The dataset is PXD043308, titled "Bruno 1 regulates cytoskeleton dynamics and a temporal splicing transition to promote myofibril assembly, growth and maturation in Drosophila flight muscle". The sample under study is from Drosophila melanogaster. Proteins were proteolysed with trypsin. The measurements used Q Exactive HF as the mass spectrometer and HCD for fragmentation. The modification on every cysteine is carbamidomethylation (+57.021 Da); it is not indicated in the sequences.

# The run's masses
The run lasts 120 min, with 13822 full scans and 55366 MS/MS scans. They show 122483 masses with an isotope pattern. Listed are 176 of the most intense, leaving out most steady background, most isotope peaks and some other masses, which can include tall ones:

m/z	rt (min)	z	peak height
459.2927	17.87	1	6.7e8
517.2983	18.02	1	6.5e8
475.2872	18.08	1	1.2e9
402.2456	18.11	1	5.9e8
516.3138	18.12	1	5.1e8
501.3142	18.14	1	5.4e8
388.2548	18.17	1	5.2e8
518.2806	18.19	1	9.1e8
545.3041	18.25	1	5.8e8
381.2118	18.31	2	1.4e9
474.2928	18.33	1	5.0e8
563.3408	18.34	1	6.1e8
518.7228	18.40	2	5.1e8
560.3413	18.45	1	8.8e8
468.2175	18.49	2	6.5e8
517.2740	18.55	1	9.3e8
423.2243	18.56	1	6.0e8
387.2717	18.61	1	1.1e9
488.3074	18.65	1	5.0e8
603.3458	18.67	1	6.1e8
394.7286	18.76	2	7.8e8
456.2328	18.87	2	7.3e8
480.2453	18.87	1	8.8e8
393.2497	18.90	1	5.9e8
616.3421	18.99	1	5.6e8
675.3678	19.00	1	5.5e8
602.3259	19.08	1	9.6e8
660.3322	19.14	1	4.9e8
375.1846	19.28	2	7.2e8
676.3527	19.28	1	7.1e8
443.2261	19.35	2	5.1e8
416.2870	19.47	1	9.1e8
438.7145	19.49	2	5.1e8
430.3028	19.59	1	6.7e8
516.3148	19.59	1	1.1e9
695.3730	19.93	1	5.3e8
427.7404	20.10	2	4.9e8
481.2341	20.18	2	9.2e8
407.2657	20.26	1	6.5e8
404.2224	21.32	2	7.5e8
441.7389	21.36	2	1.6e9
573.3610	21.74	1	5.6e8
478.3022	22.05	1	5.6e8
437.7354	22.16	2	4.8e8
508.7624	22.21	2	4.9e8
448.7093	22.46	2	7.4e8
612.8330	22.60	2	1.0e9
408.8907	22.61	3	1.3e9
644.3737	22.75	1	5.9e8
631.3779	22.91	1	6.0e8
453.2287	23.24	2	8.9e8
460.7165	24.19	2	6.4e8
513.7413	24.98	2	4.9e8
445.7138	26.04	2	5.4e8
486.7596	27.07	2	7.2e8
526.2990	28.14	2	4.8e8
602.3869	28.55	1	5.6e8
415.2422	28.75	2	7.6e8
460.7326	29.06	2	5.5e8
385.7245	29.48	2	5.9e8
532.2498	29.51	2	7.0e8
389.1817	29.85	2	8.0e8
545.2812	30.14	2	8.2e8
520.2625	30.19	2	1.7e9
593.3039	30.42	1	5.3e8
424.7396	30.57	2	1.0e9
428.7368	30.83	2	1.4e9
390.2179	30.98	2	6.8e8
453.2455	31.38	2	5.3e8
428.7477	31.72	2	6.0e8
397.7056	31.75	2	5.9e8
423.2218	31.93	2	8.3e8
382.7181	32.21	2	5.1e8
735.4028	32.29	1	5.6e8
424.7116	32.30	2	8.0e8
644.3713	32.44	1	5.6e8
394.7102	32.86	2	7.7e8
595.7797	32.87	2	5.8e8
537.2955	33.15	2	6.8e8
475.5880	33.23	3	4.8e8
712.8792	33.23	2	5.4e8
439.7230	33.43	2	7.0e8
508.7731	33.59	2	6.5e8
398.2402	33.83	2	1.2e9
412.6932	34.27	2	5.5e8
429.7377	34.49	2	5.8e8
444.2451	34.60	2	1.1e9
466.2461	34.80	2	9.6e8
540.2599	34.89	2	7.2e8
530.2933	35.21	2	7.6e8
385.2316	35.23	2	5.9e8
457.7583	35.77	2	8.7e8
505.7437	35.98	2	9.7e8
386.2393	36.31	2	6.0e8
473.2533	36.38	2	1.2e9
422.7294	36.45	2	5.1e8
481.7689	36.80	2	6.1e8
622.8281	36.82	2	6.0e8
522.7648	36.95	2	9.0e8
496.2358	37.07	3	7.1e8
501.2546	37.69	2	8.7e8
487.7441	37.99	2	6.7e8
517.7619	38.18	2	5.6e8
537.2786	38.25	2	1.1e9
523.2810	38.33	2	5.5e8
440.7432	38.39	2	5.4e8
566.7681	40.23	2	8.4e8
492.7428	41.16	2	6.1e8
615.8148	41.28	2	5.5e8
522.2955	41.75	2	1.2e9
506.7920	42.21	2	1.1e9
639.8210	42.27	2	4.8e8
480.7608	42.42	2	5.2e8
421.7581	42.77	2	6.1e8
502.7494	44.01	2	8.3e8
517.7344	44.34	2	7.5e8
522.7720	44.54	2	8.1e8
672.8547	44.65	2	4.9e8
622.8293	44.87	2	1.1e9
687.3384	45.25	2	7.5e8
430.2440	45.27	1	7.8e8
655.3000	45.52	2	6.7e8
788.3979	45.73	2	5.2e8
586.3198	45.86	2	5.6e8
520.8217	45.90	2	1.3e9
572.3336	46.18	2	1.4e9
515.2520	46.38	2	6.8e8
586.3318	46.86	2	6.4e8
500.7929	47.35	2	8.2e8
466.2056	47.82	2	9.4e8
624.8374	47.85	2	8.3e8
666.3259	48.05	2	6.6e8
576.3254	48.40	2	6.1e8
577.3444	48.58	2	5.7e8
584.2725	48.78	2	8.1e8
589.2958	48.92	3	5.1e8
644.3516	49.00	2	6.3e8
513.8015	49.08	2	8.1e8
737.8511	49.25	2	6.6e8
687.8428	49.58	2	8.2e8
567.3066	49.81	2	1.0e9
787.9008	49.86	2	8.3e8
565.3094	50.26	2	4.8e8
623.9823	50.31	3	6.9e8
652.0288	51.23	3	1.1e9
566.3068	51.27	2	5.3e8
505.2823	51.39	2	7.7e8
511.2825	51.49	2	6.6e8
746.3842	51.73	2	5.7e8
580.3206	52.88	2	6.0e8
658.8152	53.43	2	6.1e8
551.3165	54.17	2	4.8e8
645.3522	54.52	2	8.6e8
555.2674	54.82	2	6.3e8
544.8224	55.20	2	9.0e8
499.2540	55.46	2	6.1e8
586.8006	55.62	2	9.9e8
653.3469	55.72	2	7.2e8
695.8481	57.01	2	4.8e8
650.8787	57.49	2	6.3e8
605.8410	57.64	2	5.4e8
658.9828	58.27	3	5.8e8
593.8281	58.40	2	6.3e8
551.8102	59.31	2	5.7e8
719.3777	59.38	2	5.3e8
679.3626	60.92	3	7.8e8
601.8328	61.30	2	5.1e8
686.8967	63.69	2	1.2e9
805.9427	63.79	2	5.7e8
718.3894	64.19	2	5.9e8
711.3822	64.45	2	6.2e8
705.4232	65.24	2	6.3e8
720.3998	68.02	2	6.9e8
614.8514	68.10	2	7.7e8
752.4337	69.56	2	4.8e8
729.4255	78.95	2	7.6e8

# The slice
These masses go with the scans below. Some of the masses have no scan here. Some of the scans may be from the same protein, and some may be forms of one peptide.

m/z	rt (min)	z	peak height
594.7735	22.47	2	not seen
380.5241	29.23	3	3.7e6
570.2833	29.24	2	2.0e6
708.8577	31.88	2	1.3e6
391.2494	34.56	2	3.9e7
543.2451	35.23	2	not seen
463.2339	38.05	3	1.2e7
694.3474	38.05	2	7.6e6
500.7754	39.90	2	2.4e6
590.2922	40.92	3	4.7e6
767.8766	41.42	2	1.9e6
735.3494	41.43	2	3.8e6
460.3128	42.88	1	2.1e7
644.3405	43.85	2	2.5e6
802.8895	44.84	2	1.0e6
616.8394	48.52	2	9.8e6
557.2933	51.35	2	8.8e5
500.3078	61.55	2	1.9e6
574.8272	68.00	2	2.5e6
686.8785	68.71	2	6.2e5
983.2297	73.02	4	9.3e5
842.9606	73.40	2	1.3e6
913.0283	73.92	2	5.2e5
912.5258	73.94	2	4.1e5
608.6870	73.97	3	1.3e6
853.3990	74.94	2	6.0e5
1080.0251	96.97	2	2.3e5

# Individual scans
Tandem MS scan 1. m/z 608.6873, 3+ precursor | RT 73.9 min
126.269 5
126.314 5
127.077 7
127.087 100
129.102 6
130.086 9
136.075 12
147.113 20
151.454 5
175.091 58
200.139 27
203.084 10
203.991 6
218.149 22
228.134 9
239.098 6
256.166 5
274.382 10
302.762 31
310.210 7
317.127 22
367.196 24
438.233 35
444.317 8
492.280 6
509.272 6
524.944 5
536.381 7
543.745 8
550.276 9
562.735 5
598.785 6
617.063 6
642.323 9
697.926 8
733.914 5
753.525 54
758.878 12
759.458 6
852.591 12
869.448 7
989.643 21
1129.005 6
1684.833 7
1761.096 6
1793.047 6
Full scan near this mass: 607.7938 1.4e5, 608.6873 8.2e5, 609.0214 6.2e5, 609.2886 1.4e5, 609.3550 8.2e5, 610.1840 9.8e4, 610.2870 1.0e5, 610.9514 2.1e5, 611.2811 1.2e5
Labelled peaks: 129.102 [y(1)-H2O] | 130.086 [y(1)-NH3] | 136.075 [immonium Y] | 147.113 [y(1)] | 175.091 [a(2)] | 200.139 [y(2)-H2O] | 203.084 [b(2)] | 218.149 [y(2)] | 310.210 [int(VPL)] | 317.127 [b(3)] | 444.317 [y(4)] | 536.381 [int(PLVLL)] | 697.926 [y(12)^2] | 753.525 [y(7)] | 852.591 [y(8)] | 989.643 [y(9)]
Possible peptides:
1. AMNLYELHVPLVLLAK [99%]
Protein: SET and MYND domain containing, arthropod-specific, member 3, isoform C (SmydA-3, M9NCT1)

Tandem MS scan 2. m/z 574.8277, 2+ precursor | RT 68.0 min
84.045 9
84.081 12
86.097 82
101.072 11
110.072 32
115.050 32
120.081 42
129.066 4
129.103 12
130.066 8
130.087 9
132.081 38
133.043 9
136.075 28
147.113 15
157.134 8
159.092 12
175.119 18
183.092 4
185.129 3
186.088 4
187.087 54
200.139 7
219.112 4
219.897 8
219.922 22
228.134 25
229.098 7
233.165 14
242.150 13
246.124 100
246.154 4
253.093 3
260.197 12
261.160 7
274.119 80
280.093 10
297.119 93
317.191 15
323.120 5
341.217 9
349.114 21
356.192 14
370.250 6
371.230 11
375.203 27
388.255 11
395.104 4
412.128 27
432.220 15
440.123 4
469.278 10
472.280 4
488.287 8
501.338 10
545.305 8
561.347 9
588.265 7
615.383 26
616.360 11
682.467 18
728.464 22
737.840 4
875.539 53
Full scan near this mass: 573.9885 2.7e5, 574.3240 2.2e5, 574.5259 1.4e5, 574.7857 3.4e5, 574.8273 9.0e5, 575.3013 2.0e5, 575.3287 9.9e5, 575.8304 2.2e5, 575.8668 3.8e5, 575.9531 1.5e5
Labelled peaks: 84.045 [immonium Q-NH3] | 84.081 [immonium K-NH3] | 86.097 [immonium L/I] | 101.072 [immonium Q] | 120.081 [immonium F] | 129.103 [y(1)-H2O] | 130.087 [y(1)-NH3] | 147.113 [y(1)] | 159.092 [immonium W] | 246.124 [a(2)] | 260.197 [y(2)] | 274.119 [b(2)] | 341.217 [int(INL)] | 356.192 [int(NLQ)] | 371.230 [y(3)-NH3] | 375.203 [int(FIN)] | 388.255 [y(3)] | 469.278 [int(INLQ)] | 488.287 [int(FINL)] | 501.338 [y(4)] | 615.383 [y(5)] | 728.464 [y(6)] | 875.539 [y(7)]
Possible peptides:
1. SWFINLQIK [99%]
Protein: L-2-hydroxyglutarate dehydrogenase, mitochondrial (L2HGDH, Q9VJ28)

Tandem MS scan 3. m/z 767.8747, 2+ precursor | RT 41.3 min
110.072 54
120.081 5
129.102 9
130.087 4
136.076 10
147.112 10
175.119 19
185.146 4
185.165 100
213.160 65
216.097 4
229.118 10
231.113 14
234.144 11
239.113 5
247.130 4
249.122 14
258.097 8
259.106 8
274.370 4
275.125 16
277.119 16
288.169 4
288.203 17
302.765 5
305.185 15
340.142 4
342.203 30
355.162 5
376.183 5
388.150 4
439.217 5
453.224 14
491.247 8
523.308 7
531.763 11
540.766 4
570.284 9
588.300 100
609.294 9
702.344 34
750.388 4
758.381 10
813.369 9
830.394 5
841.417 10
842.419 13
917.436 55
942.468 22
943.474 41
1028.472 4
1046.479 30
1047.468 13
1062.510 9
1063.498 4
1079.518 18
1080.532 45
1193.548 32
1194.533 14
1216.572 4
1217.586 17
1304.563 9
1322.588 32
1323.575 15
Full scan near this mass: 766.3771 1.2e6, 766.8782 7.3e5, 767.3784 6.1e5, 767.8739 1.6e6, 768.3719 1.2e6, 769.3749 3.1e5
Labelled peaks: 120.081 [immonium F] | 129.102 [y(1)-H2O] | 130.087 [y(1)-NH3] | 147.112 [y(1)] | 185.165 [a(2)] | 213.160 [b(2)] | 216.097 [int(SQ)] | 229.118 [int(VE)] | 234.144 [y(2)] | 249.122 [int(EF-CO)] | 259.106 [int(EF-H2O)] | 277.119 [int(EF)] | 305.185 [y(3)] | 342.203 [b(3)] | 355.162 [int(PGEA)] | 491.247 [y(5)] | 570.284 [y(6)-H2O] | 588.300 [y(6)] | 702.344 [y(7)] | 813.369 [y(8)-NH3] | 830.394 [y(8)] | 917.436 [y(9)] | 1028.472 [y(10)-H2O] | 1046.479 [y(10)] | 1193.548 [y(11)] | 1304.563 [y(12)-H2O] | 1322.588 [y(12)]
Possible peptides:
1. IVEFESQNPGEASK [99%]
Protein: Tripeptidyl-peptidase 2 (TppII, Q9V6K1)

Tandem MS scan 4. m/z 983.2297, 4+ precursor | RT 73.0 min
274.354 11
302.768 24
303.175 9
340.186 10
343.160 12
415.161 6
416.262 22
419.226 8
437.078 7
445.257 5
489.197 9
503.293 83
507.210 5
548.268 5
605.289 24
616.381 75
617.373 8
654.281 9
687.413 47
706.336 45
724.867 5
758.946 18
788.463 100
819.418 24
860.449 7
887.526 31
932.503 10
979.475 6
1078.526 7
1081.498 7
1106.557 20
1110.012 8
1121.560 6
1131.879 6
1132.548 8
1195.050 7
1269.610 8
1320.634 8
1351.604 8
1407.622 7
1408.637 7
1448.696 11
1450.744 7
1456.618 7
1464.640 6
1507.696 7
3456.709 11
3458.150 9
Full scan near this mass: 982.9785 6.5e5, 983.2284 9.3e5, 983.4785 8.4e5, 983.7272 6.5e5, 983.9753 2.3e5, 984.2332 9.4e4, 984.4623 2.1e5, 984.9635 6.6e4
Labelled peaks: nothing assigned
Possible peptides: no peptide assigned

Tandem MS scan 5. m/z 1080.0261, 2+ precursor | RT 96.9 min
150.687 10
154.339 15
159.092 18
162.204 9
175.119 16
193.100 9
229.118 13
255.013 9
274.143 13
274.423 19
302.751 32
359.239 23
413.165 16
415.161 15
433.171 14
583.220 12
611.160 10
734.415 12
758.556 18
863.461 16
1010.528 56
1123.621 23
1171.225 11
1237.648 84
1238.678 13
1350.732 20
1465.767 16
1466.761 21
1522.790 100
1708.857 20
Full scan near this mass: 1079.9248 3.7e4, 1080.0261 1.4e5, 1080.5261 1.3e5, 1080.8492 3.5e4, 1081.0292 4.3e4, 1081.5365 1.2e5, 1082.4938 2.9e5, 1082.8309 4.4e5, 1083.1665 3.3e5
Labelled peaks: 159.092 [immonium W] | 175.119 [y(1)] | 229.118 [int(DI)] | 359.239 [y(3)] | 433.171 [b(4)-H2O] | 734.415 [y(6)] | 863.461 [y(7)] | 1010.528 [y(8)] | 1123.621 [y(9)] | 1237.648 [y(10)] | 1350.732 [y(11)] | 1465.767 [y(12)] | 1466.761 [y(12)+i] | 1522.790 [y(13)] | 1708.857 [y(14)]
Possible peptides:
1. EGYTWGDINLFELFDALR [99%]
Protein: L-2-hydroxyglutarate dehydrogenase, mitochondrial (L2HGDH, Q9VJ28)

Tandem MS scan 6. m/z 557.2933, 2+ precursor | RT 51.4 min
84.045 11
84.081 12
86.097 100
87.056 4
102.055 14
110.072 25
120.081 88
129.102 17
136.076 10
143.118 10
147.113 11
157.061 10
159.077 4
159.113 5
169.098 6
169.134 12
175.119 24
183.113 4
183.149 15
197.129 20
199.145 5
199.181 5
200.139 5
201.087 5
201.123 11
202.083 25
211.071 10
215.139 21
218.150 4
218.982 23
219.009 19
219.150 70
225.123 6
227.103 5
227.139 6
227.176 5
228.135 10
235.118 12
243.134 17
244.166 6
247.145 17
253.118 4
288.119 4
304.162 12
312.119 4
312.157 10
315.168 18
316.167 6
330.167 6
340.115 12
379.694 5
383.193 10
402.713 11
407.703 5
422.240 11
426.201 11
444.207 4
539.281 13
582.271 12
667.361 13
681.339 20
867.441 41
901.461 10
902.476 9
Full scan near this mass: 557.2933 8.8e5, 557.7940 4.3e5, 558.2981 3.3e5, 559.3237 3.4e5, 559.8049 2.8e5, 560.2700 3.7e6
Labelled peaks: 84.081 [immonium K-NH3] | 120.081 [immonium F] | 129.102 [y(1)-H2O] | 147.113 [y(1)] | 200.139 [y(2)-H2O] | 201.123 [y(2)-NH3] | 218.150 [y(2)] | 219.150 [a(2)] | 247.145 [b(2)] | 316.167 [b(3)-H2O] | 422.240 [y(4)] | 582.271 [y(5)] | 681.339 [y(6)] | 867.441 [y(8)]
Possible peptides:
1. FVSVVCGFAK [99%]
Protein: Protein phosphatase (Dmel\CG12091, Q9W0E2)

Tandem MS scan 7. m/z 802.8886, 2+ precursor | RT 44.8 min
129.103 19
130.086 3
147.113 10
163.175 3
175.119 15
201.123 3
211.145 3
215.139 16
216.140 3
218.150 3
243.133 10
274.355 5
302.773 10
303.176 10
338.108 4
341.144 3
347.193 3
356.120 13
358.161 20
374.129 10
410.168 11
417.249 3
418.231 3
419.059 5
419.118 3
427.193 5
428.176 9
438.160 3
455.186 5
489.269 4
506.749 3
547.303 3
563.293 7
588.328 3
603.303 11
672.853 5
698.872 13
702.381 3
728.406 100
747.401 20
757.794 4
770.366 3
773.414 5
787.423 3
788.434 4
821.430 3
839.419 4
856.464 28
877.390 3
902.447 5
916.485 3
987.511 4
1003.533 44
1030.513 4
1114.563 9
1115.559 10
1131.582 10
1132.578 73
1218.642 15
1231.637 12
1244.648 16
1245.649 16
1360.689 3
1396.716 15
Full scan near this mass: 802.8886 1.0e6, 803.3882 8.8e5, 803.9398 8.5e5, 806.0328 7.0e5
Labelled peaks: 175.119 [y(1)] | 215.139 [int(TI)] | 303.176 [y(2)] | 356.120 [b(4)-H2O] | 374.129 [b(4)] | 455.186 [b(5)-H2O] | 728.406 [y(6)] | 856.464 [y(7)] | 1003.533 [y(8)] | 1114.563 [y(9)-H2O] | 1115.559 [y(9)-NH3] | 1132.578 [y(9)] | 1231.637 [y(10)]
Possible peptides:
1. GDNSVEFQPNTIQR [99%]
Protein: Tripeptidyl-peptidase 2 (TppII, Q9V6K1)

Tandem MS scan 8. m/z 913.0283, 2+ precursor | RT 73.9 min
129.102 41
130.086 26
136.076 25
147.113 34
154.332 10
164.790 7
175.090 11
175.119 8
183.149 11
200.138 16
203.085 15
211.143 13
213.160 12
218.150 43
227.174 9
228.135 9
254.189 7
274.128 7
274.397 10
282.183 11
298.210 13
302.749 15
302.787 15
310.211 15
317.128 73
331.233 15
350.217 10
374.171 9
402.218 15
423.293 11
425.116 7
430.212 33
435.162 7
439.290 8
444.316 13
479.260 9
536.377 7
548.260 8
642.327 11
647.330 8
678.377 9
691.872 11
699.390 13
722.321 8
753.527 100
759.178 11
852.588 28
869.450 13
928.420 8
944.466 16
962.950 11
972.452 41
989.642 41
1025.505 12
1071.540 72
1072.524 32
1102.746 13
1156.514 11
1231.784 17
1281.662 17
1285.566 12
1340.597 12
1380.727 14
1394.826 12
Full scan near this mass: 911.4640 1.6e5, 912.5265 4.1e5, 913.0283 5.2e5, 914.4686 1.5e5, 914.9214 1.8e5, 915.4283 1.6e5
Labelled peaks: 129.102 [y(1)-H2O] | 130.086 [y(1)-NH3] | 136.076 [immonium Y] | 147.113 [y(1)] | 175.090 [a(2)] | 183.149 [int(PL-CO)] | 200.138 [y(2)-H2O] | 203.085 [b(2)] | 211.143 [int(PL)] | 213.160 [int(LV)] | 218.150 [y(2)] | 227.174 [int(LL)] | 228.135 [int(NL)] | 298.210 [int(LLA)] | 310.211 [int(VPL)] | 317.128 [b(3)] | 331.233 [y(3)] | 350.217 [int(LHV)] | 402.218 [a(4)] | 423.293 [int(PLVL)] | 430.212 [b(4)] | 444.316 [y(4)] | 479.260 [int(ELHV)] | 536.377 [int(PLVLL)] | 722.321 [b(6)] | 753.527 [y(7)] | 852.588 [y(8)] | 944.466 [a(8)] | 972.452 [b(8)] | 989.642 [y(9)] | 1071.540 [b(9)] | 1102.746 [y(10)] | 1231.784 [y(11)] | 1281.662 [b(11)] | 1380.727 [b(12)] | 1394.826 [y(12)]
Possible peptides:
1. AMNLYELHVPLVLLAK selected as M+1 [99%]
Protein: SET and MYND domain containing, arthropod-specific, member 3, isoform C (SmydA-3, M9NCT1)

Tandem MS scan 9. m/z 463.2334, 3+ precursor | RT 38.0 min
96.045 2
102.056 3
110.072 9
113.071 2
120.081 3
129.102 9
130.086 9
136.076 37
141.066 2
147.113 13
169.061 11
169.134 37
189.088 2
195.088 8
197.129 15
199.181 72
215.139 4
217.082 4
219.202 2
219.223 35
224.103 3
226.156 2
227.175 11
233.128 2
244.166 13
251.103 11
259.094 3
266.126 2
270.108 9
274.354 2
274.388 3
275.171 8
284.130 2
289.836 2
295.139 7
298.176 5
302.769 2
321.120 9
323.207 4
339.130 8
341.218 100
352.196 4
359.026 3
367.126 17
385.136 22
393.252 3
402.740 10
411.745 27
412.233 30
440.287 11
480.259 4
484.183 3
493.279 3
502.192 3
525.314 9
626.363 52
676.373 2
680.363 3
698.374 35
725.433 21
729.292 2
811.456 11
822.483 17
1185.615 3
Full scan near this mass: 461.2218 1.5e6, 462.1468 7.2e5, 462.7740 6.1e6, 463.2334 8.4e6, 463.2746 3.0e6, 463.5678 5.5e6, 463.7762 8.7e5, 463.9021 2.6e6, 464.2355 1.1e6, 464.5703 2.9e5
Labelled peaks: 102.056 [a(1)] | 110.072 [immonium H] | 129.102 [y(1)-H2O] | 130.086 [y(1)-NH3] | 136.076 [immonium Y] | 147.113 [y(1)] | 169.061 [b(2)-H2O] | 266.126 [int(HGA)] | 270.108 [b(3)-H2O] | 275.171 [y(3)] | 298.176 [int(PVT)] | 352.196 [int(TIH)] | 385.136 [b(4)-H2O] | 402.740 [y(8)-H2O^2] | 411.745 [y(8)^2] | 412.233 [y(4)] | 493.279 [y(9)^2] | 525.314 [y(5)] | 626.363 [y(6)] | 725.433 [y(7)] | 822.483 [y(8)]
Possible peptides:
1. EGTDYPVTIHGAK [99%]
Protein: L-2-hydroxyglutarate dehydrogenase, mitochondrial (L2HGDH, Q9VJ28)

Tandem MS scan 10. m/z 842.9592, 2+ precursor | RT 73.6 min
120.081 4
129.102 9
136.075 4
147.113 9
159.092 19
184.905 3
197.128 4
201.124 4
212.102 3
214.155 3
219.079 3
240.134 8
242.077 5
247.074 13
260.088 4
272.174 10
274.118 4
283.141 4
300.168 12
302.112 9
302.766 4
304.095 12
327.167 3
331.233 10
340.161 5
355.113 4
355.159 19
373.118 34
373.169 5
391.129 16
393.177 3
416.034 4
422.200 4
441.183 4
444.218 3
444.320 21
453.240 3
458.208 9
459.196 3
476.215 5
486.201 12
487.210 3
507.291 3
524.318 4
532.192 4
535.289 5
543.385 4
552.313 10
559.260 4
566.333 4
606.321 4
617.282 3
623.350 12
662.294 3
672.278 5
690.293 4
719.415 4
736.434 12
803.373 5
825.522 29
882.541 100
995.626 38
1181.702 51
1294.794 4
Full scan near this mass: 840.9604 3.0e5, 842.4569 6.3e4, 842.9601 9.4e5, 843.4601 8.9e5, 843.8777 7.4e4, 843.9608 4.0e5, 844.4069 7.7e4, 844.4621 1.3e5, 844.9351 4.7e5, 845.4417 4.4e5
Labelled peaks: 129.102 [y(1)-H2O] | 147.113 [y(1)] | 159.092 [immonium W] | 201.124 [int(SI)] | 212.102 [int(PN)] | 219.079 [a(2)] | 242.077 [int(DGS-H2O)] | 247.074 [b(2)] | 260.088 [int(DGS)] | 272.174 [int(IW-CO)] | 283.141 [int(PNA)] | 300.168 [int(IW)] | 304.095 [b(3)] | 331.233 [y(3)] | 340.161 [int(GPNA)] | 373.118 [b(4)-H2O] | 373.169 [int(DGSI)] | 391.129 [b(4)] | 444.320 [y(4)] | 486.201 [b(5)-H2O] | 543.385 [y(5)] | 566.333 [int(PNAVLA)] | 662.294 [a(6)] | 672.278 [b(6)-H2O] | 690.293 [b(6)] | 803.373 [b(7)] | 825.522 [y(8)] | 882.541 [y(9)] | 995.626 [y(10)] | 1181.702 [y(11)] | 1294.794 [y(12)]
Possible peptides:
1. MDGSIWLGPNAVLALK [99%]
Protein: L-2-hydroxyglutarate dehydrogenase, mitochondrial (L2HGDH, Q9VJ28)

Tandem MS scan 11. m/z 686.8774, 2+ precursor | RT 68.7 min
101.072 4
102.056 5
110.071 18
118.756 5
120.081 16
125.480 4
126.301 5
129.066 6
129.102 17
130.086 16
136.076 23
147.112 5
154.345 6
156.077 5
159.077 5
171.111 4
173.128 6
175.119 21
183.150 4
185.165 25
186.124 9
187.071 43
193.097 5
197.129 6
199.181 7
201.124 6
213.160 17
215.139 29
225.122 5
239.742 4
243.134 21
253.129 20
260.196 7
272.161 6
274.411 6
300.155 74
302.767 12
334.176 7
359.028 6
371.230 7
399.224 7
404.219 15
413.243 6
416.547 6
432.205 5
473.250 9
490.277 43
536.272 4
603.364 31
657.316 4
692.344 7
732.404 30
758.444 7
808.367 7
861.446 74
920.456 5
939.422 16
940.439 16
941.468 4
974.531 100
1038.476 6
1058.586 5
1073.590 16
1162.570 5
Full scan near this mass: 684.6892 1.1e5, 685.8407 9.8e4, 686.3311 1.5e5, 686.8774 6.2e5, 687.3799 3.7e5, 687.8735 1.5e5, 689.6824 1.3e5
Labelled peaks: 102.056 [immonium E] | 120.081 [immonium F] | 159.077 [a(2)] | 175.119 [y(1)] | 185.165 [int(LV-CO)] | 187.071 [b(2)] | 213.160 [int(LV)] | 215.139 [int(EL-CO)] | 225.122 [int(EL-H2O)] | 243.134 [int(EL)] | 272.161 [a(3)] | 300.155 [b(3)] | 371.230 [a(4)] | 399.224 [b(4)] | 473.250 [y(4)-NH3] | 490.277 [y(4)] | 603.364 [y(5)] | 732.404 [y(6)] | 861.446 [y(7)] | 974.531 [y(8)] | 1073.590 [y(9)]
Possible peptides:
1. GELVLEELPFAR [99%]
Protein: SET and MYND domain containing, arthropod-specific, member 3, isoform C (SmydA-3, M9NCT1)

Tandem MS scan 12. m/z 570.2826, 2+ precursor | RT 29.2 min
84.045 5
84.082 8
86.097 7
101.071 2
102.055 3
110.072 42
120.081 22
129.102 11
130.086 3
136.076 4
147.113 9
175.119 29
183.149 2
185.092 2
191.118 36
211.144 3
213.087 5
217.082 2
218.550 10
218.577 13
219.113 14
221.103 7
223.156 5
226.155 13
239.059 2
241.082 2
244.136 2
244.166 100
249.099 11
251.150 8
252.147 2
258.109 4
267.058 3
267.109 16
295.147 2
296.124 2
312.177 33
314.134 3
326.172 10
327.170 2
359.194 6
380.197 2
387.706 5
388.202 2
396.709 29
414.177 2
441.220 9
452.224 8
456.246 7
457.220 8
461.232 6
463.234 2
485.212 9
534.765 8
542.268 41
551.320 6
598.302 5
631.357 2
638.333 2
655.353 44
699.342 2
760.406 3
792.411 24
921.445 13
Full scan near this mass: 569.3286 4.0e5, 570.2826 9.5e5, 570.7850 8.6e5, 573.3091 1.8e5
Labelled peaks: 84.045 [immonium E-H2O] | 86.097 [immonium L/I] | 102.055 [immonium E] | 110.072 [immonium H] | 120.081 [immonium F] | 175.119 [y(1)] | 191.118 [a(2)] | 219.113 [b(2)] | 223.156 [int(HL-CO)] | 249.099 [int(EH-H2O)] | 251.150 [int(HL)] | 267.109 [int(EH)] | 295.147 [y(2)-NH3] | 312.177 [y(2)] | 387.706 [y(6)-H2O^2] | 396.709 [y(6)^2] | 414.177 [int(FEH)] | 441.220 [y(3)] | 452.224 [y(7)-H2O^2] | 457.220 [a(4)] | 461.232 [y(7)^2] | 485.212 [b(4)] | 534.765 [y(8)^2] | 542.268 [y(4)] | 598.302 [b(5)] | 655.353 [y(5)] | 699.342 [b(6)] | 792.411 [y(6)] | 921.445 [y(7)]
Possible peptides:
1. AFEHLTEHR [99%]
Protein: Tripeptidyl-peptidase 2 (TppII, Q9V6K1)

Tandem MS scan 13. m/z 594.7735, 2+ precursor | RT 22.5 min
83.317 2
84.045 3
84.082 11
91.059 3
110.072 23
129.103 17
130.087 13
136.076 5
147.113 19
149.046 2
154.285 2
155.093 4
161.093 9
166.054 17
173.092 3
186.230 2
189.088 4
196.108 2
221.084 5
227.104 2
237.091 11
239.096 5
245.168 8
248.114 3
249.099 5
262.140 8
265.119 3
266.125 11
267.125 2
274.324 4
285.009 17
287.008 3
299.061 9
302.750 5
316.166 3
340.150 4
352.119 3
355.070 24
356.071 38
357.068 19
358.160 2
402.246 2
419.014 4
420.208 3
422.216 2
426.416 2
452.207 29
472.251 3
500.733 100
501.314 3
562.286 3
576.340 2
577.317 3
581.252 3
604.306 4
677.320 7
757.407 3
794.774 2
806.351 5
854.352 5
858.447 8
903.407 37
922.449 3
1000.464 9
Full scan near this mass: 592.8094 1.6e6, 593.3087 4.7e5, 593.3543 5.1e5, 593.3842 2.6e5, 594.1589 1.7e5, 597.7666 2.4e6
Labelled peaks: 84.045 [immonium E-H2O] | 84.082 [immonium K-NH3] | 129.103 [y(1)-H2O] | 130.087 [y(1)-NH3] | 147.113 [y(1)] | 161.093 [a(2)] | 189.088 [b(2)] | 227.104 [int(PE)] | 262.140 [y(2)] | 420.208 [y(4)] | 452.207 [y(9)^2] | 500.733 [y(10)^2] | 806.351 [y(8)] | 903.407 [y(9)] | 1000.464 [y(10)]
Possible peptides:
1. TSPPEAGESADK [99%]
Protein: Tripeptidyl-peptidase 2 (TppII, Q9V6K1)

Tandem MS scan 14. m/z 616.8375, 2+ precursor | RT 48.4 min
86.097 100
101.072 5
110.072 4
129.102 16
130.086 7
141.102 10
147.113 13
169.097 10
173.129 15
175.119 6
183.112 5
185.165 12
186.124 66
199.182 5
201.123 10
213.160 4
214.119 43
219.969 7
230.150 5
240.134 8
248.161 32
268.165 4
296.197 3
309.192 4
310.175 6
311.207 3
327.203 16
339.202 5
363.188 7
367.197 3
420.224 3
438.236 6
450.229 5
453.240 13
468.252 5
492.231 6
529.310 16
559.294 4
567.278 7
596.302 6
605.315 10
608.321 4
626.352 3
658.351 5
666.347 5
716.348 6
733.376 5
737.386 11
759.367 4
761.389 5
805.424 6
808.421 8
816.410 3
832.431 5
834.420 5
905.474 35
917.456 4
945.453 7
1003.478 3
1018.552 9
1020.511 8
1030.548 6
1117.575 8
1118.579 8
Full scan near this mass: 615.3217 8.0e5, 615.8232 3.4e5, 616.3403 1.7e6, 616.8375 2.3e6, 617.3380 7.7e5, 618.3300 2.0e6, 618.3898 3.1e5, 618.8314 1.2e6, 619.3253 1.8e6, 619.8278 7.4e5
Labelled peaks: 86.097 [immonium L/I] | 101.072 [immonium Q] | 129.102 [y(1)-H2O] | 130.086 [y(1)-NH3] | 141.102 [int(PA-CO)] | 147.113 [y(1)] | 169.097 [int(PA)] | 185.165 [int(VL-CO)] | 186.124 [a(2)] | 213.160 [int(VL)] | 214.119 [b(2)] | 240.134 [int(PAA)] | 309.192 [b(3)-H2O] | 310.175 [y(2)] | 327.203 [b(3)] | 339.202 [int(PAAV)] | 420.224 [y(3)-H2O] | 438.236 [y(3)] | 453.240 [y(8)^2] | 567.278 [y(4)] | 596.302 [int(PAAVEQ)] | 666.347 [y(5)] | 737.386 [y(6)] | 808.421 [y(7)] | 905.474 [y(8)] | 1018.552 [y(9)]
Possible peptides:
1. NVLPAAVEQYK selected as M+1 [90%]
Protein: V-type proton ATPase subunit E (Vha26, P54611)

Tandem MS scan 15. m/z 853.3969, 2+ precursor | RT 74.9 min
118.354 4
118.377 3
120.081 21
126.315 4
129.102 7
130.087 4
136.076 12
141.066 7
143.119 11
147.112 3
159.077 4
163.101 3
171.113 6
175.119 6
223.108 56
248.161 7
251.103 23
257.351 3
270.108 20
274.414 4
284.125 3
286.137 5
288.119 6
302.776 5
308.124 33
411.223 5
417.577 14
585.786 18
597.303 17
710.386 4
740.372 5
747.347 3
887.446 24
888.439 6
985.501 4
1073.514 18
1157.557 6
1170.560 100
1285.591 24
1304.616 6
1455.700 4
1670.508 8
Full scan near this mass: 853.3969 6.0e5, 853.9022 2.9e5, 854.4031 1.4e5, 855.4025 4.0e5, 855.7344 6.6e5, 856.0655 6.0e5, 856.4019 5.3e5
Labelled peaks: 120.081 [immonium F] | 136.076 [immonium Y] | 143.119 [int(GI-CO)] | 171.113 [int(GI)] | 175.119 [y(1)] | 223.108 [a(2)] | 251.103 [b(2)] | 270.108 [int(DPG)] | 284.125 [int(PGE)] | 286.137 [int(GID)] | 308.124 [b(3)] | 585.786 [y(10)^2] | 740.372 [y(6)] | 887.446 [y(7)] | 1073.514 [y(9)] | 1170.560 [y(10)] | 1285.591 [y(11)] | 1455.700 [y(13)]
Possible peptides:
1. SYGIDPGEFSSFLMR [99%]
Protein: Protein phosphatase (Dmel\CG12091, Q9W0E2)

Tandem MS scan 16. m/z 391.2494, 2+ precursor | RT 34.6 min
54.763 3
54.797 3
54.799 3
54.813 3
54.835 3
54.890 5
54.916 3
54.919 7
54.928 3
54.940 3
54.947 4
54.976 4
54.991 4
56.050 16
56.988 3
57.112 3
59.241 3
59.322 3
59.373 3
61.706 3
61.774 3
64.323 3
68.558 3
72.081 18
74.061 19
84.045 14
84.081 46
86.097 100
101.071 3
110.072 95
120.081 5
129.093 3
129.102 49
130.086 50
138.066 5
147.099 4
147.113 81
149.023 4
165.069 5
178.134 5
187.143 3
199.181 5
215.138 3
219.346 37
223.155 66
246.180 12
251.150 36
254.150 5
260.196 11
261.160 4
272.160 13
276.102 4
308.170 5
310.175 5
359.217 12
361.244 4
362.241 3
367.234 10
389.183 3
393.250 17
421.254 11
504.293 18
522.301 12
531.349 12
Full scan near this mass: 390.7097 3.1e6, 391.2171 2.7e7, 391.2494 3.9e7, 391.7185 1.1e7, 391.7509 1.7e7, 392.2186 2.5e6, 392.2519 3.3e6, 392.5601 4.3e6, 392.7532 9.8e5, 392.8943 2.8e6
Labelled peaks: 74.061 [immonium T] | 84.081 [immonium K-NH3] | 86.097 [immonium L/I] | 110.072 [immonium H] | 129.102 [y(1)-H2O] | 130.086 [y(1)-NH3] | 147.113 [y(1)] | 187.143 [int(LT-CO)] | 215.138 [int(LT)] | 223.155 [a(2)] | 251.150 [b(2)] | 254.150 [int(GLT-H2O)] | 260.196 [y(2)] | 272.160 [int(GLT)] | 308.170 [b(3)] | 361.244 [y(3)] | 421.254 [b(4)] | 504.293 [b(5)-H2O] | 522.301 [b(5)] | 531.349 [y(5)]
Possible peptides:
1. HIGLTIK [60%]

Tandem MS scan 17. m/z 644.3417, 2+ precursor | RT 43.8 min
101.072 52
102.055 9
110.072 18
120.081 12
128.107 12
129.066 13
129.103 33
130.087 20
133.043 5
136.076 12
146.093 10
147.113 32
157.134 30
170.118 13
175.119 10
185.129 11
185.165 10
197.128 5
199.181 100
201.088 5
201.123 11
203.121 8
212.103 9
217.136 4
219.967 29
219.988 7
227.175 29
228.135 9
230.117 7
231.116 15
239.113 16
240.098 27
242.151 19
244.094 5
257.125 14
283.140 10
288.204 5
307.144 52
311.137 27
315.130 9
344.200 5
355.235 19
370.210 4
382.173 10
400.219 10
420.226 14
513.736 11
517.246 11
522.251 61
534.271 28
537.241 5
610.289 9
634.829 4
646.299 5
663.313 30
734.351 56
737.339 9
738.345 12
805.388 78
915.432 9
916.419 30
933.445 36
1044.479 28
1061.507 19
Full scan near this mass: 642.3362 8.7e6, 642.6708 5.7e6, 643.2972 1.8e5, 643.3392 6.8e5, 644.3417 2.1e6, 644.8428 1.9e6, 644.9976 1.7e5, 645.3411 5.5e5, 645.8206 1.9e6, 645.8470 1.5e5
Labelled peaks: 101.072 [immonium Q] | 102.055 [immonium E] | 129.103 [y(1)-H2O] | 130.087 [y(1)-NH3] | 133.043 [immonium C(cam)] | 147.113 [y(1)] | 199.181 [a(2)] | 201.088 [int(AE)] | 227.175 [b(2)] | 228.135 [int(NL)] | 242.151 [int(LQ)] | 244.094 [int(EN)] | 257.125 [int(QQ)] | 307.144 [y(2)] | 315.130 [int(AEN)] | 355.235 [b(3)] | 370.210 [int(LQQ)] | 420.226 [y(3)] | 517.246 [y(4)-NH3] | 522.251 [y(9)-H2O^2] | 534.271 [y(4)] | 663.313 [y(5)] | 734.351 [y(6)] | 805.388 [y(7)] | 915.432 [y(8)-H2O] | 916.419 [y(8)-NH3] | 933.445 [y(8)] | 1044.479 [y(9)-NH3] | 1061.507 [y(9)]
Possible peptides:
1. LLQQAAENLCK [99%]
Protein: isoleucine--tRNA ligase (IleRS-m, Q9VUY4)

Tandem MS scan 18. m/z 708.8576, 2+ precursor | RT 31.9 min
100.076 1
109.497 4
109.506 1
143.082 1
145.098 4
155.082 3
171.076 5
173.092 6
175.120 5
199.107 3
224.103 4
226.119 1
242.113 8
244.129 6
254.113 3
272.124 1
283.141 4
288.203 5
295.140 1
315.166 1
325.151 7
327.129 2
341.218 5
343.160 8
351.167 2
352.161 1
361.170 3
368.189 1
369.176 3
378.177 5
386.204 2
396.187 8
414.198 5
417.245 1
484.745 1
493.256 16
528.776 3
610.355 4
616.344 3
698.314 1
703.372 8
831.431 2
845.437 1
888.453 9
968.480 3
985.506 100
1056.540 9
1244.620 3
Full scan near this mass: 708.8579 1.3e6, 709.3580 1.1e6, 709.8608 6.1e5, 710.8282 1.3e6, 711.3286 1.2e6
Labelled peaks: 145.098 [a(2)] | 155.082 [b(2)-H2O] | 173.092 [b(2)] | 175.120 [y(1)] | 226.119 [int(APG)] | 242.113 [b(3)-H2O] | 283.141 [int(PGQ)] | 288.203 [y(2)] | 343.160 [b(4)-H2O] | 361.170 [b(4)] | 414.198 [b(5)-H2O] | 417.245 [y(3)] | 484.745 [y(9)-NH3^2] | 493.256 [y(9)^2] | 528.776 [y(10)^2] | 616.344 [y(5)] | 703.372 [y(6)] | 831.431 [y(7)] | 888.453 [y(8)] | 968.480 [y(9)-NH3] | 985.506 [y(9)] | 1056.540 [y(10)] | 1244.620 [y(12)]
Possible peptides:
1. ATSTAPGQSAQEIR [99%]
Protein: isoleucine--tRNA ligase (IleRS-m, Q9VUY4)

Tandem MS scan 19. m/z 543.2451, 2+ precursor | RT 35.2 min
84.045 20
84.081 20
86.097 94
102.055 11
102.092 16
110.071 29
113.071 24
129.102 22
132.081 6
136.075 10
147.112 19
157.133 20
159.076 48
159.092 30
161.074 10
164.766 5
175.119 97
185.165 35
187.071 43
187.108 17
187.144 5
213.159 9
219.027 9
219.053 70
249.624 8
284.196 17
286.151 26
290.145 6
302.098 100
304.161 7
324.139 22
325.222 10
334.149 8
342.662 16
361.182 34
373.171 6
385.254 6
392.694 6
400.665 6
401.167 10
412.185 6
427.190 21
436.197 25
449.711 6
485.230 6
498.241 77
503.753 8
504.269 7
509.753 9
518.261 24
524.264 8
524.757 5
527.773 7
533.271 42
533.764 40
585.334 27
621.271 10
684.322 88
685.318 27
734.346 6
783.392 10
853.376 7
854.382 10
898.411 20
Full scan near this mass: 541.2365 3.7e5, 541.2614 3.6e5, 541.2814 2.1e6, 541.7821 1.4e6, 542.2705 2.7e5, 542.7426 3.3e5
Labelled peaks: 110.071 [immonium H] | 159.076 [a(2)] | 159.092 [immonium W] | 175.119 [y(1)] | 187.071 [b(2)] | 249.624 [y(4)^2] | 290.145 [y(2)] | 302.098 [b(3)] | 334.149 [y(5)-NH3^2] | 342.662 [y(5)^2] | 361.182 [y(3)] | 373.171 [a(4)] | 401.167 [b(4)] | 449.711 [y(7)^2] | 485.230 [y(8)^2] | 498.241 [y(4)] | 684.322 [y(5)] | 783.392 [y(6)] | 898.411 [y(7)]
Possible peptides:
1. DADVWHADR selected as M+1 [99%]
Protein: SET and MYND domain containing, arthropod-specific, member 3, isoform C (SmydA-3, M9NCT1)

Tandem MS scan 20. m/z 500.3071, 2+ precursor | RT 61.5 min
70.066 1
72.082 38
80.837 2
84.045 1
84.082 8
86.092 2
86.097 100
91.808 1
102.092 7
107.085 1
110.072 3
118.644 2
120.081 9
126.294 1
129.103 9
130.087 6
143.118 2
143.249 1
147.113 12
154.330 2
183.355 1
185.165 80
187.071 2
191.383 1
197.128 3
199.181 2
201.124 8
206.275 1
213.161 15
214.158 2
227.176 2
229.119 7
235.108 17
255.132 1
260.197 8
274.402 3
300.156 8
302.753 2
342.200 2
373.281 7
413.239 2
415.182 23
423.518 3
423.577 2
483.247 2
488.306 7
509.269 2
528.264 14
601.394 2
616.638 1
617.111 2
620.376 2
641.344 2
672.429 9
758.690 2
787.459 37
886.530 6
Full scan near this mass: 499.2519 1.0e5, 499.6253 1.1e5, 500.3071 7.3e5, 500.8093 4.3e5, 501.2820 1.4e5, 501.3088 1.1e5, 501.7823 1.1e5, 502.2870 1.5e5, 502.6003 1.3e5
Labelled peaks: 72.082 [immonium V] | 84.082 [immonium K-NH3] | 86.097 [immonium L/I] | 129.103 [y(1)-H2O] | 130.087 [y(1)-NH3] | 147.113 [y(1)] | 185.165 [a(2)] | 187.071 [int(DA)] | 199.181 [int(LL-CO)] | 201.124 [int(ID-CO)] | 213.161 [b(2)] | 227.176 [int(LL)] | 229.119 [int(ID)] | 260.197 [y(2)] | 300.156 [int(DAI)] | 373.281 [y(3)] | 413.239 [int(AIDL)] | 415.182 [int(DAID)] | 488.306 [y(4)] | 601.394 [y(5)] | 672.429 [y(6)] | 787.459 [y(7)] | 886.530 [y(8)]
Possible peptides:
1. LVDAIDLLK [99%]
Protein: SET and MYND domain containing, arthropod-specific, member 3, isoform C (SmydA-3, M9NCT1)

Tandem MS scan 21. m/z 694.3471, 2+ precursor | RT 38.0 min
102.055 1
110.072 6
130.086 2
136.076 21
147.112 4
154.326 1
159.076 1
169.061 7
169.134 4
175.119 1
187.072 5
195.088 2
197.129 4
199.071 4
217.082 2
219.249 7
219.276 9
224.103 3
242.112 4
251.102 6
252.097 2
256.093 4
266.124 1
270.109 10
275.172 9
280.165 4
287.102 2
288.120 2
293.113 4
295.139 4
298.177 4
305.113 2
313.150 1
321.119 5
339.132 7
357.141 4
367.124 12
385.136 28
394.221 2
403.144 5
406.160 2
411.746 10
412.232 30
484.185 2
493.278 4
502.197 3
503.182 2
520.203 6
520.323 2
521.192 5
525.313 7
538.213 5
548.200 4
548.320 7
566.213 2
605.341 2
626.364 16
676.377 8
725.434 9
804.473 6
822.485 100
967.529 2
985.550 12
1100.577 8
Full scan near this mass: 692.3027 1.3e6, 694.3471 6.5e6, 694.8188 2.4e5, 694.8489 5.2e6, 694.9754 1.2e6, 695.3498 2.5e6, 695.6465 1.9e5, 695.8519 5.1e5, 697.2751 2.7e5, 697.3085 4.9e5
Same neutral mass as scan 9, in a different charge state and at about the same time. The peaks in common include scan 9's y(3), y(4), y(5), y(6), y(7), y(8), y(8)^2 and y(9)^2.
Labelled peaks: 102.055 [a(1)] | 110.072 [immonium H] | 130.086 [y(1)-NH3] | 136.076 [immonium Y] | 147.112 [y(1)] | 159.076 [a(2)] | 169.061 [b(2)-H2O] | 169.134 [int(PV-CO)] | 187.072 [b(2)] | 195.088 [int(HG)] | 197.129 [int(PV)] | 199.071 [int(TD-H2O)] | 217.082 [int(TD)] | 266.124 [int(HGA)] | 270.109 [b(3)-H2O] | 275.172 [y(3)] | 280.165 [int(PVT-H2O)] | 288.120 [b(3)] | 298.177 [int(PVT)] | 385.136 [b(4)-H2O] | 394.221 [y(4)-H2O] | 403.144 [b(4)] | 411.746 [y(8)^2] | 412.232 [y(4)] | 493.278 [y(9)^2] | 525.313 [y(5)] | 538.213 [a(5)] | 548.200 [b(5)-H2O] | 548.320 [int(PVTIH)] | 566.213 [b(5)] | 605.341 [int(PVTIHG)] | 626.364 [y(6)] | 725.434 [y(7)] | 804.473 [y(8)-H2O] | 822.485 [y(8)] | 985.550 [y(9)] | 1100.577 [y(10)]
Possible peptides:
1. EGTDYPVTIHGAK [99%]
Protein: L-2-hydroxyglutarate dehydrogenase, mitochondrial (L2HGDH, Q9VJ28)

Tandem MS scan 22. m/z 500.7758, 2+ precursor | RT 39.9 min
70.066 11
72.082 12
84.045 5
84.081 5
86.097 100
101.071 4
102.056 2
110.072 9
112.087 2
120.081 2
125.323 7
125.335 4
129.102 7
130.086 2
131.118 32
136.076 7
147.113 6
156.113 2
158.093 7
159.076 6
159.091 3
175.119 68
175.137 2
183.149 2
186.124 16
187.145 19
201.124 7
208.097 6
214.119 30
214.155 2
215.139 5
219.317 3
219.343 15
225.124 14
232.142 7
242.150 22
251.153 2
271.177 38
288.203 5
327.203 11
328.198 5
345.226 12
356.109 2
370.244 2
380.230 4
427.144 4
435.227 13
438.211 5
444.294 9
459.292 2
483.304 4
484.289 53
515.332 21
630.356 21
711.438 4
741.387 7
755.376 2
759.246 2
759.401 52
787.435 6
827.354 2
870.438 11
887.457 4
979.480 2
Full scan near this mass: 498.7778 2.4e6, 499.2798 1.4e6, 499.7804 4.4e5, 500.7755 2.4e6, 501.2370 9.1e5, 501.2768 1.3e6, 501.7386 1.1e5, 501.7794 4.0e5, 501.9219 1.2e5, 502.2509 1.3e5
Labelled peaks: 72.082 [immonium V] | 84.045 [immonium E-H2O] | 86.097 [immonium L/I] | 101.071 [immonium Q] | 102.056 [immonium E] | 112.087 [immonium R-NH3] | 158.093 [y(1)-NH3] | 175.119 [y(1)] | 214.155 [a(2)] | 225.124 [b(2)-NH3] | 232.142 [y(2)] | 242.150 [b(2)] | 328.198 [y(3)-NH3] | 345.226 [y(3)] | 435.227 [y(8)-H2O^2] | 444.294 [y(4)] | 515.332 [y(5)] | 630.356 [y(6)] | 741.387 [y(7)-H2O] | 759.401 [y(7)] | 870.438 [y(8)-NH3] | 887.457 [y(8)]
Possible peptides:
1. LQEDAVLGR [99%]
Protein: SET and MYND domain containing, arthropod-specific, member 3, isoform C (SmydA-3, M9NCT1)

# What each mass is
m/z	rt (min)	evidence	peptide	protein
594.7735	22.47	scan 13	TSPPEAGESADK	TppII
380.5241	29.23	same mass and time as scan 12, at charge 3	AFEHLTEHR	TppII
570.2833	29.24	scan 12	AFEHLTEHR	TppII
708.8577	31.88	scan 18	ATSTAPGQSAQEIR	IleRS-m
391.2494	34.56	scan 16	HIGLTIK (uncertain)	-
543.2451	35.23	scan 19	DADVWHADR selected as M+1	SmydA-3
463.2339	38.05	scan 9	EGTDYPVTIHGAK	L2HGDH
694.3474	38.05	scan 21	EGTDYPVTIHGAK	L2HGDH
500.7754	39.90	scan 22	LQEDAVLGR	SmydA-3
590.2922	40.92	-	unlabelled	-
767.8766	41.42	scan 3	IVEFESQNPGEASK	TppII
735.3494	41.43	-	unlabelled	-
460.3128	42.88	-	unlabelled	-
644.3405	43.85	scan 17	LLQQAAENLCK	IleRS-m
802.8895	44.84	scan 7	GDNSVEFQPNTIQR	TppII
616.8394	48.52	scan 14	NVLPAAVEQYK selected as M+1	Vha26
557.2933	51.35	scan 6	FVSVVCGFAK	Protein phosphatase (Q9W0E2)
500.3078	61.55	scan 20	LVDAIDLLK	SmydA-3
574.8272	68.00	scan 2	SWFINLQIK	L2HGDH
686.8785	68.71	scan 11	GELVLEELPFAR	SmydA-3
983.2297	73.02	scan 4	unlabelled	-
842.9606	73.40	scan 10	MDGSIWLGPNAVLALK	L2HGDH
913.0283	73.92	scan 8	AMNLYELHVPLVLLAK selected as M+1	SmydA-3
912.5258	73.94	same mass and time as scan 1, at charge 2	AMNLYELHVPLVLLAK	SmydA-3
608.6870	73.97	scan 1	AMNLYELHVPLVLLAK	SmydA-3
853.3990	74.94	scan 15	SYGIDPGEFSSFLMR	Protein phosphatase (Q9W0E2)
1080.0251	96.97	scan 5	EGYTWGDINLFELFDALR	L2HGDH

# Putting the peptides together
- Scans 1, 8, 11, 19, 20 and 22: 5 peptides of SET and MYND domain containing, arthropod-specific, member 3, isoform C (SmydA-3, M9NCT1). These scans cover residues 6-14, 25-36, 148-156, 422-437 and 454-462 of its 503 residues.
- Scans 2, 5, 9, 10 and 21: 4 peptides of L-2-hydroxyglutarate dehydrogenase, mitochondrial (L2HGDH, Q9VJ28). These scans cover residues 221-233, 307-322, 324-341 and 363-371 of its 455 residues.
- Scans 3, 7, 12 and 13: 4 peptides of Tripeptidyl-peptidase 2 (TppII, Q9V6K1). These scans cover residues 246-259, 607-615, 759-772 and 1257-1268 of its 1441 residues.
- Scans 6 and 15: 2 peptides of Protein phosphatase (Dmel\CG12091, Q9W0E2). These scans cover residues 56-65 and 104-118 of its 321 residues.
- Scans 17 and 18: 2 peptides of isoleucine--tRNA ligase (IleRS-m, Q9VUY4). These scans cover residues 132-145 and 672-682 of its 941 residues.